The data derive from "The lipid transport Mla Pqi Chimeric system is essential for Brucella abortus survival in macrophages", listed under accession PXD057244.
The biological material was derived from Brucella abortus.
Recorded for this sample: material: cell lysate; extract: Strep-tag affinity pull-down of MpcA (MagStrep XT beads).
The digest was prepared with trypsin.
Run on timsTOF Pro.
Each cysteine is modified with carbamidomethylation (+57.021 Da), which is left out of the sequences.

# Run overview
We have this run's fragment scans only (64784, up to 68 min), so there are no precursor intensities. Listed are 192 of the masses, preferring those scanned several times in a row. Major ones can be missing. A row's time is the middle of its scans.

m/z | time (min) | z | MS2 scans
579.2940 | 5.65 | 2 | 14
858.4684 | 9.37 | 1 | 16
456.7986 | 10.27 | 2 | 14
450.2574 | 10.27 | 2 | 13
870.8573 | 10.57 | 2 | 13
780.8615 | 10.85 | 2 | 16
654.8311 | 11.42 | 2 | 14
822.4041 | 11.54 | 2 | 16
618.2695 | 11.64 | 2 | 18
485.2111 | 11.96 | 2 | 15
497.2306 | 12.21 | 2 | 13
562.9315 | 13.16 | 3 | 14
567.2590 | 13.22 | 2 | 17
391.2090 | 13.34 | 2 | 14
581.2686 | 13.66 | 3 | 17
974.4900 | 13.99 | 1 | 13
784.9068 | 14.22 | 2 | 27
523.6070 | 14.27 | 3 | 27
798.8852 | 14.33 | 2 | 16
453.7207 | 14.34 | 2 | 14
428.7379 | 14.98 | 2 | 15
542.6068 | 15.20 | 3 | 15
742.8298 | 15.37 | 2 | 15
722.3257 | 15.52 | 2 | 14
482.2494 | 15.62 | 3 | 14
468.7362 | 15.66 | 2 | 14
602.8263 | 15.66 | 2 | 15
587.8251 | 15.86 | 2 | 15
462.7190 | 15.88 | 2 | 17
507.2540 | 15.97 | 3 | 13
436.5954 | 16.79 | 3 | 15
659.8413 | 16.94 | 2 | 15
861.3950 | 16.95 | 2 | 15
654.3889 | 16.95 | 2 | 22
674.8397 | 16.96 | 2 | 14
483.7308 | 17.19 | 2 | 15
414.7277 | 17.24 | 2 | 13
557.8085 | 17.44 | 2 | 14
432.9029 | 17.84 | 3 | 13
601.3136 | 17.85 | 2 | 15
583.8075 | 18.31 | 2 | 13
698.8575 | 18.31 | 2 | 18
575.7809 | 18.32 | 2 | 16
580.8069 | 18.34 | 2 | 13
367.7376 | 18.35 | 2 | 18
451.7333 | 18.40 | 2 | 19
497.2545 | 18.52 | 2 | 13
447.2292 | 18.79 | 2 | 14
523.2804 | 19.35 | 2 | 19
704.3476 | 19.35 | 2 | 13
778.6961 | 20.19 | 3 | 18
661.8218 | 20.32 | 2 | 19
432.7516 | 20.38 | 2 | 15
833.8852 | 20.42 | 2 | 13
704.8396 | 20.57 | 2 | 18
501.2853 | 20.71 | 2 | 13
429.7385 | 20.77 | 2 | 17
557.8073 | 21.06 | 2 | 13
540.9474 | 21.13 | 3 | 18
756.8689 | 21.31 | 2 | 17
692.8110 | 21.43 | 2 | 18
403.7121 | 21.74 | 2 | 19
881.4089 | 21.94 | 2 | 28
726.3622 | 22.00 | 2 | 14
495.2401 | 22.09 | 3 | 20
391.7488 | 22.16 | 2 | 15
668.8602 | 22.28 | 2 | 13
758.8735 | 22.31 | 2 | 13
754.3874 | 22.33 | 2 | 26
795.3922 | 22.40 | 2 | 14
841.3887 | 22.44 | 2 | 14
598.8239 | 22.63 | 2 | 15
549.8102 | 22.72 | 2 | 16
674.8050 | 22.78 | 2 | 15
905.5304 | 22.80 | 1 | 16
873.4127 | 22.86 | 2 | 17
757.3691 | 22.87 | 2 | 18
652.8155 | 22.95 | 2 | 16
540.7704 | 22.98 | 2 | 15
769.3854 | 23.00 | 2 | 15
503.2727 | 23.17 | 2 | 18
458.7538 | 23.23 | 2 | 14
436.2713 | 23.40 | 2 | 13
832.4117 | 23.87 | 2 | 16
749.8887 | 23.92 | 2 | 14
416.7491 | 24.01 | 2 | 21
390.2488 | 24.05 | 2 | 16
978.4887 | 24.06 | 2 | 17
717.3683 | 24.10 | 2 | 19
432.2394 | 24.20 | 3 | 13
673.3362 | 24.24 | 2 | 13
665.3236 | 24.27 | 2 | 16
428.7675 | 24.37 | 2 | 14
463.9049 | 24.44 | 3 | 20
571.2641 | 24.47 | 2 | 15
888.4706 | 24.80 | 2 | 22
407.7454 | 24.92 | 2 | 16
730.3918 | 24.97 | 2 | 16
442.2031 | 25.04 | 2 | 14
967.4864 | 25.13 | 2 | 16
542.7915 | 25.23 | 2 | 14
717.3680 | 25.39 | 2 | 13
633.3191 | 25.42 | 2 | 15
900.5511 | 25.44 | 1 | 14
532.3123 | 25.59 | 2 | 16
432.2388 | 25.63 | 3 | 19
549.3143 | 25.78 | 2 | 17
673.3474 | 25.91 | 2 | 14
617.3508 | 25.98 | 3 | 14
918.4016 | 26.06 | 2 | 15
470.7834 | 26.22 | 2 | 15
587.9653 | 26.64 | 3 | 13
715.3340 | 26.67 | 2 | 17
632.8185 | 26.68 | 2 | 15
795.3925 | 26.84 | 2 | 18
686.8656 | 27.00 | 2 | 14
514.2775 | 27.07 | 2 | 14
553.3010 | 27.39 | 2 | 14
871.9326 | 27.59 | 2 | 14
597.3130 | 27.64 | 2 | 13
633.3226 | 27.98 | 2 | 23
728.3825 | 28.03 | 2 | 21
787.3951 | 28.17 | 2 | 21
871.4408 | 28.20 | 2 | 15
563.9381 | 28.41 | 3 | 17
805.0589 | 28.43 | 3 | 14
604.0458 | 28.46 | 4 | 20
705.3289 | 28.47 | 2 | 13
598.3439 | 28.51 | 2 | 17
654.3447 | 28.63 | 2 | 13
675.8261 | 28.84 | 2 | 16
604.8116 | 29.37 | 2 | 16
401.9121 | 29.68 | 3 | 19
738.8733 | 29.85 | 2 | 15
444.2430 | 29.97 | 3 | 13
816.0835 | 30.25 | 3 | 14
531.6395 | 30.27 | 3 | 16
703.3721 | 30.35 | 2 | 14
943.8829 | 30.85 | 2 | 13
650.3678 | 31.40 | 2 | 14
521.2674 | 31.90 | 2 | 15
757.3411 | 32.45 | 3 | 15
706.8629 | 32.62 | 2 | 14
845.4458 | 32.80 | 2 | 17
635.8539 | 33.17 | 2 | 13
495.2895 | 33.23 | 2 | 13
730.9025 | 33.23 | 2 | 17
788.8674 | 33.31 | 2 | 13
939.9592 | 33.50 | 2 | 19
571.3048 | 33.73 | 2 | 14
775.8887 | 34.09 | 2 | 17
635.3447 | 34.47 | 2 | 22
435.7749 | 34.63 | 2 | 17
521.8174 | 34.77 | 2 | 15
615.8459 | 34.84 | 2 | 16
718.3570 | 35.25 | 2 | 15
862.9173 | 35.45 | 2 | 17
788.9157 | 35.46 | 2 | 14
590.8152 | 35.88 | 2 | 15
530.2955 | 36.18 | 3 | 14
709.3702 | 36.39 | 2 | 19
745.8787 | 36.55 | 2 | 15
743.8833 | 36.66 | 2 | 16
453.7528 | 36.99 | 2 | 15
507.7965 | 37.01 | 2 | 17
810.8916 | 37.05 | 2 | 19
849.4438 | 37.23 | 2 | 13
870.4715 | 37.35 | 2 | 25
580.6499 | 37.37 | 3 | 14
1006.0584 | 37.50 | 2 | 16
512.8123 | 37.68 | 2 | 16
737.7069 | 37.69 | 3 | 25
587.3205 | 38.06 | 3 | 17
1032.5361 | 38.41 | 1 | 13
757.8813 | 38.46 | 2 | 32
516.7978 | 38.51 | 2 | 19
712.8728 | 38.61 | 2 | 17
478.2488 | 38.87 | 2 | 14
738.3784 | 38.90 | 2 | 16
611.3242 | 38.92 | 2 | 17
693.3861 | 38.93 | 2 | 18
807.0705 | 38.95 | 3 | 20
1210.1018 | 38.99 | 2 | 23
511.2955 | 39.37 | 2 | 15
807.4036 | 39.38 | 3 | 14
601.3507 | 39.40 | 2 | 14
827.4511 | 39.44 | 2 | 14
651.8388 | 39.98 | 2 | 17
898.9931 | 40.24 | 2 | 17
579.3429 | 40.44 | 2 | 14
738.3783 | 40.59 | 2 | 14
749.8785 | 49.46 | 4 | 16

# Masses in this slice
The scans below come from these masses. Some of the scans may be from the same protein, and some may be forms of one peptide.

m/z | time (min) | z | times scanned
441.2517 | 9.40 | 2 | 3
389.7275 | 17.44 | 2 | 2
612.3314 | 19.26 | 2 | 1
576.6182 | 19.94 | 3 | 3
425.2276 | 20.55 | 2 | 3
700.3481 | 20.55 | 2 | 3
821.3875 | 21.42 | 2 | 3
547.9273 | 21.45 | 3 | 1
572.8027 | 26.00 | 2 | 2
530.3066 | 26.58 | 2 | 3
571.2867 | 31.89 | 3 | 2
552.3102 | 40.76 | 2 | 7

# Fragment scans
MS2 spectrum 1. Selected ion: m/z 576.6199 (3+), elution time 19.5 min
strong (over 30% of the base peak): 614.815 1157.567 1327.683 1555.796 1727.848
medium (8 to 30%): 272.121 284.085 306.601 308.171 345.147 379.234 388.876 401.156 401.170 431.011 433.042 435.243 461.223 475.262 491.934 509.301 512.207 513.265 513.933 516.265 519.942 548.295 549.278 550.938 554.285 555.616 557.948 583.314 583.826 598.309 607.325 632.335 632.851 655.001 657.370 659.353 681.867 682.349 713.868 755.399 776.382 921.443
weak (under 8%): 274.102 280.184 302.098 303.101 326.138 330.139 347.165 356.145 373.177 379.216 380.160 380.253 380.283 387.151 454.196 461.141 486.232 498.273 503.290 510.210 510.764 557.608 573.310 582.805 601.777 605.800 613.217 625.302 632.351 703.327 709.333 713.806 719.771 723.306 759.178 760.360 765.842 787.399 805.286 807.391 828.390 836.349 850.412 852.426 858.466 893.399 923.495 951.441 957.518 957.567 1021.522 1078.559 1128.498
What it could be: {"GDEVVAHVAEVM[+15.9949]KGDR": 0.99}
Assigned peaks:
m/z 274.102: a3
m/z 284.085: b3-H2O
m/z 302.098: b3
m/z 308.171: internal-VAH
m/z 330.139: y3-NH3
m/z 347.165: y3
m/z 401.170: b4
m/z 461.223: y8 2+
m/z 475.262: y4
m/z 510.764: y9 2+
m/z 557.608: y15 3+
m/z 582.805: y11-CH4SO 2+
m/z 605.800: y11-H2O 2+
m/z 614.815: y11 2+
m/z 657.370: y6-CH4SO
m/z 682.349: b13-H2O 2+
m/z 713.868: y13 2+
m/z 807.391: b8
m/z 850.412: y7
m/z 921.443: y8
m/z 1157.567: y10
m/z 1327.683: y12
m/z 1555.796: y14

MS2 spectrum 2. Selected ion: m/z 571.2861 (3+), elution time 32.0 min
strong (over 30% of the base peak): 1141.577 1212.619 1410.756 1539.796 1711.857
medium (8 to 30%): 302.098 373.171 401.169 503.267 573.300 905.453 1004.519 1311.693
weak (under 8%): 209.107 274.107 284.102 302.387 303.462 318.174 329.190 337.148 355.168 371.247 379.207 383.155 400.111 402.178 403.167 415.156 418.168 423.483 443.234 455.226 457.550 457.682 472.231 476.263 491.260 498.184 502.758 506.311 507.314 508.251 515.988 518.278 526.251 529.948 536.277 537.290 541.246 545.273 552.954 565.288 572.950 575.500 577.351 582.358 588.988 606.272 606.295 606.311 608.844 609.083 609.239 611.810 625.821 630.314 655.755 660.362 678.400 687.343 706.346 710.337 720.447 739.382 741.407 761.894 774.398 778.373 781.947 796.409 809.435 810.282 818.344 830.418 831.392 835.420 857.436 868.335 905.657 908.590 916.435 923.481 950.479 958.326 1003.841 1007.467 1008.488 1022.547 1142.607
Compared with scan 1, this peptide measures about 16.00 Da lighter. The peaks in common include scan 1's b3 and b4. Shifted by that mass, divided by the ion's charge: scan 1's y8 to 905.453, y9 2+ to 502.758, y10 to 1141.577, y12 to 1311.693, y14 to 1539.796.
What it could be: {"GDEVVAHVAEVMKGDR": 0.99}
Assigned peaks:
m/z 274.107: a3
m/z 302.098: b3
m/z 373.171: a4
m/z 379.207: internal-AHVA
m/z 383.155: b4-H2O
m/z 401.169: b4
m/z 502.758: y9 2+
m/z 565.288: p-H2O 3+
m/z 606.295: y5
m/z 761.894: y14-NH3 2+
m/z 905.453: y8
m/z 1004.519: y9
m/z 1007.467: b10
m/z 1141.577: y10
m/z 1212.619: y11
m/z 1311.693: y12
m/z 1410.756: y13
m/z 1539.796: y14

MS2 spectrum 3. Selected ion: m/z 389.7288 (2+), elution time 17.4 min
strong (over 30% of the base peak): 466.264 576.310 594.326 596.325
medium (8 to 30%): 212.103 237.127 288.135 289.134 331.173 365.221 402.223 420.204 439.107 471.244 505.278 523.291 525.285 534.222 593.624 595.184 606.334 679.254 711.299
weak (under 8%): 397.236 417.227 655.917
What it could be: {"AIAGTFAK": 0.99}
Assigned peaks:
m/z 365.221: y3
m/z 466.264: y4
m/z 505.278: y5-H2O
m/z 523.291: y5
m/z 576.310: y6-H2O
m/z 594.326: y6

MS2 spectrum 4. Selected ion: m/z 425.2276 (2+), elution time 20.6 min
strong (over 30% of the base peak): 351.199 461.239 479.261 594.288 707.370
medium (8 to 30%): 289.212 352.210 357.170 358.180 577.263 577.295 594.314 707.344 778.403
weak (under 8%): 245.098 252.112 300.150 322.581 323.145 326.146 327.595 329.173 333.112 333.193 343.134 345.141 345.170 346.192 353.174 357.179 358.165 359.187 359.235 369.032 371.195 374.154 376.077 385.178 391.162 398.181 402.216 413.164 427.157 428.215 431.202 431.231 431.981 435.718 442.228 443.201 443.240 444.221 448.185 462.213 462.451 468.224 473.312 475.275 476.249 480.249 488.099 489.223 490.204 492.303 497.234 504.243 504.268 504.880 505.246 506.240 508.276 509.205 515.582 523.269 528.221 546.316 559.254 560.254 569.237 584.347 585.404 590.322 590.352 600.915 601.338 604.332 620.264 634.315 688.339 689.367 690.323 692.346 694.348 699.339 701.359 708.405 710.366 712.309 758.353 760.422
What it could be: {"AALDQFGK": 0.99}
Assigned peaks:
m/z 333.193: y3-H2O
m/z 351.199: y3
m/z 371.195: b4
m/z 391.162: internal-DQF
m/z 428.215: internal-ALDQ
m/z 448.185: internal-DQFG
m/z 479.261: y4
m/z 504.243: internal-LDQF
m/z 577.263: y5-NH3
m/z 594.288: y5
m/z 689.367: y6-H2O
m/z 707.370: y6
m/z 778.403: y7

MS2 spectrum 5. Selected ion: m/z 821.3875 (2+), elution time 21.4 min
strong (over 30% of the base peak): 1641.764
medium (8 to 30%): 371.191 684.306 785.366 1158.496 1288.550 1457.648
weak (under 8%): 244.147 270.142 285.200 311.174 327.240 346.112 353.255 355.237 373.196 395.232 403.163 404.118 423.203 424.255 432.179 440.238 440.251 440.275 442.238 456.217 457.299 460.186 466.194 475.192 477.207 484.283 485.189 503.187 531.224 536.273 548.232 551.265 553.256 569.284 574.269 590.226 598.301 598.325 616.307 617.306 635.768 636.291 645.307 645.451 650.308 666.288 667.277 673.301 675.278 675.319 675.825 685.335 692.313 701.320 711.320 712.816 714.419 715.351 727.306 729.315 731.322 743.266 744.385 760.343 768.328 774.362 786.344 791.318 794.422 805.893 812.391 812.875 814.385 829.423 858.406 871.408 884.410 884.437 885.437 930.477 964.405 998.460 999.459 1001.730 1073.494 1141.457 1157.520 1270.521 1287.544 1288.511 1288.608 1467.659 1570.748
What it could be: {"AIGLECNVTDEQHR": 0.99}
Assigned peaks:
m/z 327.240: a4
m/z 355.237: b4
m/z 403.163: internal-LEC
m/z 423.203: y3-NH3
m/z 440.238: y3
m/z 460.186: internal-GLEC
m/z 484.283: b5
m/z 551.265: y4-H2O
m/z 569.284: y4
m/z 635.768: y10-NH3 2+
m/z 666.288: y5-H2O
m/z 667.277: y5-NH3
m/z 684.306: y5
m/z 692.313: y11-NH3 2+
m/z 729.315: y12 2+
m/z 768.328: y6-NH3
m/z 785.366: y6
m/z 812.391: p-H2O 2+
m/z 812.875: p-NH3 2+
m/z 884.410: y7
m/z 998.460: y8
m/z 999.459: y8 13C
m/z 1073.494: b10
m/z 1141.457: y9-NH3
m/z 1158.496: y9
m/z 1270.521: y10-NH3
m/z 1287.544: y10
m/z 1457.648: y12
m/z 1467.659: b13
m/z 1570.748: y13
m/z 1641.764: p

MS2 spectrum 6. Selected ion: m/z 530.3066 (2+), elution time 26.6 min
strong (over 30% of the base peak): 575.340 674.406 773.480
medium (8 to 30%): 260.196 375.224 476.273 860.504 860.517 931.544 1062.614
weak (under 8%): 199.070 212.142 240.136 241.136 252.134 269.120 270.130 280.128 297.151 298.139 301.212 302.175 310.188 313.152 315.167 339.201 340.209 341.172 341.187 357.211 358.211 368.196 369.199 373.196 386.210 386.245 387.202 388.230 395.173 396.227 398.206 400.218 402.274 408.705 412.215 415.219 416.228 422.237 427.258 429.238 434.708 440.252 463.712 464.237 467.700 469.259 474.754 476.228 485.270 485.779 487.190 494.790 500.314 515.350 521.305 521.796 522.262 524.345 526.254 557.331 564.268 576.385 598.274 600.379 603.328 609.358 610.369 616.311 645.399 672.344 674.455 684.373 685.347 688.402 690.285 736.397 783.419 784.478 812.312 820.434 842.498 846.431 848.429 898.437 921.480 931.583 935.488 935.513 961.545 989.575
What it could be: {"AGASVVVTDLK": 0.99}
Assigned peaks:
m/z 260.196: y2
m/z 269.120: b4-H2O
m/z 315.167: internal-GASV
m/z 357.211: y3-H2O
m/z 358.211: a5
m/z 368.196: b5-H2O
m/z 375.224: y3
m/z 386.210: b5
m/z 415.219: internal-VVTD
m/z 422.237: y8-NH3 2+
m/z 429.238: internal-VTDL
m/z 476.273: y4
m/z 485.270: b6
m/z 485.779: y10-H2O 2+
m/z 494.790: y10 2+
m/z 521.305: p-H2O 2+
m/z 521.796: p-NH3 2+
m/z 557.331: y5-H2O
m/z 575.340: y5
m/z 674.406: y6
m/z 773.480: y7
m/z 842.498: y8-H2O
m/z 860.504: y8
m/z 931.544: y9

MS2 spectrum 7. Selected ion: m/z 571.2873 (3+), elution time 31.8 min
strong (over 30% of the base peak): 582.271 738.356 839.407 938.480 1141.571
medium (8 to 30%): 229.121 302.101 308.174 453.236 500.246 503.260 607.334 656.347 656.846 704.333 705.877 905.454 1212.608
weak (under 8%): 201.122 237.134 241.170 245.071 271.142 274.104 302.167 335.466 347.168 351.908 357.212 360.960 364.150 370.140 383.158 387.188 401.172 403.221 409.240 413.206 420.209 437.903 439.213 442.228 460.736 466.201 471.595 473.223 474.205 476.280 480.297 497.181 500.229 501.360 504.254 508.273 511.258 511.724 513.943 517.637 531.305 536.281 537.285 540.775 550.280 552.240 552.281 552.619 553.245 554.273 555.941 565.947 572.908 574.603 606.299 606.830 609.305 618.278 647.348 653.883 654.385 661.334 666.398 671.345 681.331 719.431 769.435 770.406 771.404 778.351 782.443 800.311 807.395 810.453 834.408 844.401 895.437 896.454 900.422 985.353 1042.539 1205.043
Same precursor as scan 2 and at about the same time. Shared peaks include scan 2's b3, b4, y5, y8, y10 and y11.
What it could be: {"GDEVVAHVAEVMKGDR": 0.99}
Assigned peaks:
m/z 274.104: a3
m/z 302.101: b3
m/z 347.168: y3
m/z 383.158: b4-H2O
m/z 401.172: b4
m/z 453.236: y8 2+
m/z 500.229: b5
m/z 552.281: y15 3+
m/z 552.619: y15 3+ 13C
m/z 606.299: y5
m/z 647.348: y12-H2O 2+
m/z 656.347: y12 2+
m/z 656.846: y12 2+ 13C
m/z 705.877: y13 2+
m/z 770.406: y14 2+
m/z 807.395: b8
m/z 834.408: y7
m/z 905.454: y8
m/z 1141.571: y10
m/z 1212.608: y11

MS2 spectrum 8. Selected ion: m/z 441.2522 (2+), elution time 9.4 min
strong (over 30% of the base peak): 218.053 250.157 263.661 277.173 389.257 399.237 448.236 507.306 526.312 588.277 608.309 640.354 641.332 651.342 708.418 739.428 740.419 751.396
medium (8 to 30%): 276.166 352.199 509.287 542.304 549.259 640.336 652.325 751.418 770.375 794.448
What it could be: {"AAVNHLTR": 0.99}
Assigned peaks:
m/z 263.661: y4 2+
m/z 276.166: y2
m/z 352.199: internal-HLT
m/z 389.257: y3
m/z 509.287: y4-NH3
m/z 526.312: y4
m/z 640.354: y5
m/z 739.428: y6

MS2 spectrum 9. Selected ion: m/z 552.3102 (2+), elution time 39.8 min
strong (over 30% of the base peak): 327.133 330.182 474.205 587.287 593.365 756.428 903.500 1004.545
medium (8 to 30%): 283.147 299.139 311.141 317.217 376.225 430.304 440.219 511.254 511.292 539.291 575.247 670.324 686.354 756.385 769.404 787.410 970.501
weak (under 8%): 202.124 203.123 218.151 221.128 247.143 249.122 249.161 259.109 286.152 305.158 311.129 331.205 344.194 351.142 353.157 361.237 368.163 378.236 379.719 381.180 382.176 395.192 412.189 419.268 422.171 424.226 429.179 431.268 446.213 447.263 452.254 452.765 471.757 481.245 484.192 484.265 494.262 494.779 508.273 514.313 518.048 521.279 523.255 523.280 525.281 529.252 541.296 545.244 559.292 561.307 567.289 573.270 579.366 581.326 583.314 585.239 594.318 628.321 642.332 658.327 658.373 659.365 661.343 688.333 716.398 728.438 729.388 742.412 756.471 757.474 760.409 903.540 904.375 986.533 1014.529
What it could be: {"VTFYYLVAK": 0.99}
Assigned peaks:
m/z 218.151: y2
m/z 221.128: internal-TF-CO
m/z 249.122: internal-TF
m/z 299.139: internal-YY-CO
m/z 311.141: internal-FY
m/z 317.217: y3
m/z 327.133: internal-YY
m/z 330.182: b3-H2O
m/z 376.225: internal-YLV
m/z 412.189: internal-TFY
m/z 430.304: y4
m/z 440.219: internal-YYL
m/z 447.263: internal-YLVA
m/z 452.254: y7 2+
m/z 474.205: internal-FYY
m/z 494.262: y8-NH3 2+
m/z 511.254: b4
m/z 539.291: internal-YYLV
m/z 575.247: internal-TFYY
m/z 587.287: internal-FYYL
m/z 593.365: y5
m/z 756.428: y6
m/z 769.404: b6-H2O
m/z 787.410: b6
m/z 903.500: y7
m/z 986.533: y8-H2O
m/z 1004.545: y8

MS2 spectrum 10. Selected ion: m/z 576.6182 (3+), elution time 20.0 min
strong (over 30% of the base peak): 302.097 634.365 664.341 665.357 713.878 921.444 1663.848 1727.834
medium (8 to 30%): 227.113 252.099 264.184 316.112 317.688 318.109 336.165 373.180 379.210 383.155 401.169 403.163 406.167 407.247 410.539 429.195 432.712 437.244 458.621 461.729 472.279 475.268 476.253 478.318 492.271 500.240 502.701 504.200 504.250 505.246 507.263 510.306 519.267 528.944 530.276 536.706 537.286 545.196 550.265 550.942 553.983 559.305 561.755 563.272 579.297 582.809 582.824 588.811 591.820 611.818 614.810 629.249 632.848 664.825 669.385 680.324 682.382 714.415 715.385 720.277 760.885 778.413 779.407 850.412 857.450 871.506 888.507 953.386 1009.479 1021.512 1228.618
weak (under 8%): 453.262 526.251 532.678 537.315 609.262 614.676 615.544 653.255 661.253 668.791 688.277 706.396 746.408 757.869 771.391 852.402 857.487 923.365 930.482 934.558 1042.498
Same precursor as scan 1. Shared peaks include scan 1's b3, b4, y4, y7, y8, y11 2+ and y13 2+.
What it could be: {"GDEVVAHVAEVM[+15.9949]KGDR": 0.99}
Assigned peaks:
m/z 302.097: b3
m/z 379.210: internal-AHVA
m/z 383.155: b4-H2O
m/z 401.169: b4
m/z 475.268: y4
m/z 476.253: y13 3+
m/z 500.240: b5
m/z 504.250: b10 2+
m/z 579.297: y10 2+
m/z 582.809: y11-CH4SO 2+
m/z 614.810: y11 2+
m/z 664.341: y12 2+
m/z 713.878: y13 2+
m/z 746.408: y14-CH4SO 2+
m/z 778.413: y14 2+
m/z 850.412: y7
m/z 857.450: y8-CH4SO
m/z 921.444: y8
m/z 1228.618: y11

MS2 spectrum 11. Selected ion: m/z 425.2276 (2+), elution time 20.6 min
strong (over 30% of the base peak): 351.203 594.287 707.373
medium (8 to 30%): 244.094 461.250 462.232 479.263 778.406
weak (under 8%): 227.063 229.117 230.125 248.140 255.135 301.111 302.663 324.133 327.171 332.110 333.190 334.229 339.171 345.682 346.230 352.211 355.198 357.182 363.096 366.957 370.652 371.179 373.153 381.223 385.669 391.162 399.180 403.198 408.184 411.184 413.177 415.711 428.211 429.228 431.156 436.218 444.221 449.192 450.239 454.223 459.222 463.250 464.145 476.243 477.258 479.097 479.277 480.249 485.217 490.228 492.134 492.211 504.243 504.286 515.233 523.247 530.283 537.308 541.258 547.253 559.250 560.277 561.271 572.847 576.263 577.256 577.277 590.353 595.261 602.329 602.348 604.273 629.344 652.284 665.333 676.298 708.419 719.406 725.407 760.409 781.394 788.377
The same precursor as scan 4 and at about the same time. The peaks in common include scan 4's y3, y4, y5, y6 and y7.
What it could be: {"AALDQFGK": 0.99}
Assigned peaks:
m/z 229.117: internal-LD
m/z 244.094: internal-DQ
m/z 333.190: y3-H2O
m/z 351.203: y3
m/z 391.162: internal-DQF
m/z 428.211: internal-ALDQ
m/z 461.250: y4-H2O
m/z 462.232: y4-NH3
m/z 479.263: y4
m/z 504.243: internal-LDQF
m/z 577.256: y5-NH3
m/z 594.287: y5
m/z 707.373: y6
m/z 760.409: y7-H2O
m/z 778.406: y7

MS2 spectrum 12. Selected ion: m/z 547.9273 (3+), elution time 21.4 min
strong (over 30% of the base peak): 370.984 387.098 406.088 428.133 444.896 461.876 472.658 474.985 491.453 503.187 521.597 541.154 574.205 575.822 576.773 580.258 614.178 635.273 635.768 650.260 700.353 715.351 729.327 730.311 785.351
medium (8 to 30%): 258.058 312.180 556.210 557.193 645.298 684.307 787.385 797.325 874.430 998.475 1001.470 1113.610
Same neutral mass as scan 5, in a different charge state and at about the same time. Shared peaks include that scan's y5, y6, y8 and y12 2+.
What it could be: {"AIGLECNVTDEQHR": 0.90}
Assigned peaks:
m/z 312.180: y2
m/z 635.273: y10-H2O 2+
m/z 635.768: y10-NH3 2+
m/z 684.307: y5
m/z 729.327: y12 2+
m/z 785.351: y6
m/z 998.475: y8

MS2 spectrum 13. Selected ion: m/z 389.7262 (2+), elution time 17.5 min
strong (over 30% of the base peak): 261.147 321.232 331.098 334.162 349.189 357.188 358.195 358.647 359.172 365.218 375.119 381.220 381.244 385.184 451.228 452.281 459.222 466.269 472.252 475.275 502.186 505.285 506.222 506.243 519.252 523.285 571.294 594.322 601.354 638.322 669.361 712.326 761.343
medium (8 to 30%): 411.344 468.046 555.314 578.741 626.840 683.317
The same precursor as scan 3 and at about the same time. Recurring here: scan 3's y3, y4, y5 and y6.
What it could be: {"AIAGTFAK": 0.99}
Assigned peaks:
m/z 365.218: y3
m/z 381.220: p-NH3 2+
m/z 466.269: y4
m/z 505.285: y5-H2O
m/z 523.285: y5
m/z 594.322: y6

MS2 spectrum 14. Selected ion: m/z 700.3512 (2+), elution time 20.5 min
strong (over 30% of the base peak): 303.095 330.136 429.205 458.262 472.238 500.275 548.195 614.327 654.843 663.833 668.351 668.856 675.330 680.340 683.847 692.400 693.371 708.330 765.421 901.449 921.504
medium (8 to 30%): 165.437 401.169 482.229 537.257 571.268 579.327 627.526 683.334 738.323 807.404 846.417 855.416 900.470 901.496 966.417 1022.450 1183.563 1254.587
Compared with scan 10, the neutral mass is about 328.14 Da lighter. Recurring here: that scan's b4. Moved by the same mass, divided by the ion's charge: scan 10's y11 to 900.470 (y8 here), y12 2+ to 500.275 (y9 2+ here), y14 2+ to 614.327 (y11 2+ here).
What it could be: {"GDEVVAHVAEVM[+15.9949]K": 0.99}
Assigned peaks:
m/z 401.169: b4
m/z 458.262: y4-CH4SO
m/z 482.229: b5-H2O
m/z 500.275: y9 2+
m/z 571.268: b6
m/z 614.327: y11 2+
m/z 668.351: p-CH4SO 2+
m/z 668.856: p-CH4SO 2+ 13C
m/z 675.330: y6-NH3
m/z 680.340: a7
m/z 708.330: b7
m/z 807.404: b8
m/z 900.470: y8

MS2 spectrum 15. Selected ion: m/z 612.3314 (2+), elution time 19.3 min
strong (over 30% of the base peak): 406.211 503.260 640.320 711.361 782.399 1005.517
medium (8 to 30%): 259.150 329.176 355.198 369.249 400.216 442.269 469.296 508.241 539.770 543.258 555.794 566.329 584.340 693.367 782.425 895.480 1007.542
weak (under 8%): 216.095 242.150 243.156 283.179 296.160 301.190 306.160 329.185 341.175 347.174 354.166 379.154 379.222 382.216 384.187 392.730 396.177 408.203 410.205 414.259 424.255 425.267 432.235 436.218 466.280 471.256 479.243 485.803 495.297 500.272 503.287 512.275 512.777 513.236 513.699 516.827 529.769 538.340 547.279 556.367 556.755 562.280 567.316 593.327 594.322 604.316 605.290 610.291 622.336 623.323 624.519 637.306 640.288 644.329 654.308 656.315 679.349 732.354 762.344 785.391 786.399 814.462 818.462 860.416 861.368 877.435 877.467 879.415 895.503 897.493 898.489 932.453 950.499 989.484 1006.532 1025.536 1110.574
What it could be: {"LSQLAAPHMQK": 0.99}
Assigned peaks:
m/z 242.150: internal-QL
m/z 301.190: a3
m/z 329.185: b3
m/z 400.216: internal-SQLA
m/z 406.211: y3
m/z 424.255: b4-H2O
m/z 442.269: b4
m/z 495.297: b5-H2O
m/z 512.275: y9 2+
m/z 512.777: y9 2+ 13C
m/z 547.279: y10-NH3 2+
m/z 555.794: y10 2+
m/z 566.329: b6-H2O
m/z 567.316: b6-NH3
m/z 584.340: b6
m/z 640.320: y5
m/z 711.361: y6
m/z 782.399: y7
m/z 818.462: b8
m/z 895.480: y8
m/z 932.453: b9-NH3
m/z 1006.532: y9-NH3
m/z 1110.574: y10

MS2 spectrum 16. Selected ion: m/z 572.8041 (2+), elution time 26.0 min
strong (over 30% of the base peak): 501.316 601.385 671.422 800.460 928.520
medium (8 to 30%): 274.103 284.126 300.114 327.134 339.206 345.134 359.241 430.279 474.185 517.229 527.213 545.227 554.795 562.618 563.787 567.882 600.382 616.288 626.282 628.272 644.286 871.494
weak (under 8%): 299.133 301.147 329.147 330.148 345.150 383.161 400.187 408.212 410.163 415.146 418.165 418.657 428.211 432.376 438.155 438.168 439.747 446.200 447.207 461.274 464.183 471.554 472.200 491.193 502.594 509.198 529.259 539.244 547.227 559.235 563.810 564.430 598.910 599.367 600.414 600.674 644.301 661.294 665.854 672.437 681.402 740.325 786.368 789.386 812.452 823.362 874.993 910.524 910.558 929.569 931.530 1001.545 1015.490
What it could be: {"SEGAEAVAAAIR": 0.99}
Assigned peaks:
m/z 274.103: b3
m/z 327.134: b4-H2O
m/z 329.147: internal-GAEA
m/z 345.134: b4
m/z 359.241: y3
m/z 430.279: y4
m/z 474.185: b5
m/z 501.316: y5
m/z 517.229: a6
m/z 527.213: b6-H2O
m/z 545.227: b6
m/z 563.787: p-H2O 2+
m/z 600.382: y6
m/z 626.282: b7-H2O
m/z 644.286: b7
m/z 671.422: y7
m/z 786.368: b9
m/z 800.460: y8
m/z 871.494: y9
m/z 910.524: y10-H2O
m/z 928.520: y10

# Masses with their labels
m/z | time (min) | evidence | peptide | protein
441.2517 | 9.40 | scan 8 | AAVNHLTR | 7-alpha-hydroxysteroid dehydrogenase (Q57BQ7)
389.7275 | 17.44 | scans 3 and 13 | AIAGTFAK | 7-alpha-hydroxysteroid dehydrogenase (Q57BQ7)
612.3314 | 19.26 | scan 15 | LSQLAAPHMQK | 7-alpha-hydroxysteroid dehydrogenase (Q57BQ7)
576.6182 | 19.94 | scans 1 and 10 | GDEVVAHVAEVM[+15.9949]KGDR | DUF2853 domain-containing protein (Q57CA8)
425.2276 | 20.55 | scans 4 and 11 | AALDQFGK | 7-alpha-hydroxysteroid dehydrogenase (Q57BQ7)
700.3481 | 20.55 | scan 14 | GDEVVAHVAEVM[+15.9949]K | DUF2853 domain-containing protein (Q57CA8)
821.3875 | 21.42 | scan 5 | AIGLECNVTDEQHR | 7-alpha-hydroxysteroid dehydrogenase (Q57BQ7)
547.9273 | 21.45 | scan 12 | AIGLECNVTDEQHR | 7-alpha-hydroxysteroid dehydrogenase (Q57BQ7)
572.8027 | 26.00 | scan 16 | SEGAEAVAAAIR | 7-alpha-hydroxysteroid dehydrogenase (Q57BQ7)
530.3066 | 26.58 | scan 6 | AGASVVVTDLK | 7-alpha-hydroxysteroid dehydrogenase (Q57BQ7)
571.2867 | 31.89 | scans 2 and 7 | GDEVVAHVAEVMKGDR | DUF2853 domain-containing protein (Q57CA8)
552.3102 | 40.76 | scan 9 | VTFYYLVAK | DUF2853 domain-containing protein (Q57CA8)

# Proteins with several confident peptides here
- Scans 1, 2, 7, 9, 10 and 14: 3 peptides of DUF2853 domain-containing protein (BruAb1_1395, Q57CA8). These scans cover residues 67-82 and 87-95 of its 103 residues.
- Scans 3, 4, 5, 6, 8, 11, 12, 13, 15 and 16: 7 peptides of 7-alpha-hydroxysteroid dehydrogenase (BruAb1_1604, Q57BQ7). These scans cover residues 26-56, 62-75, 81-88, 125-135 and 164-171 of its 255 residues.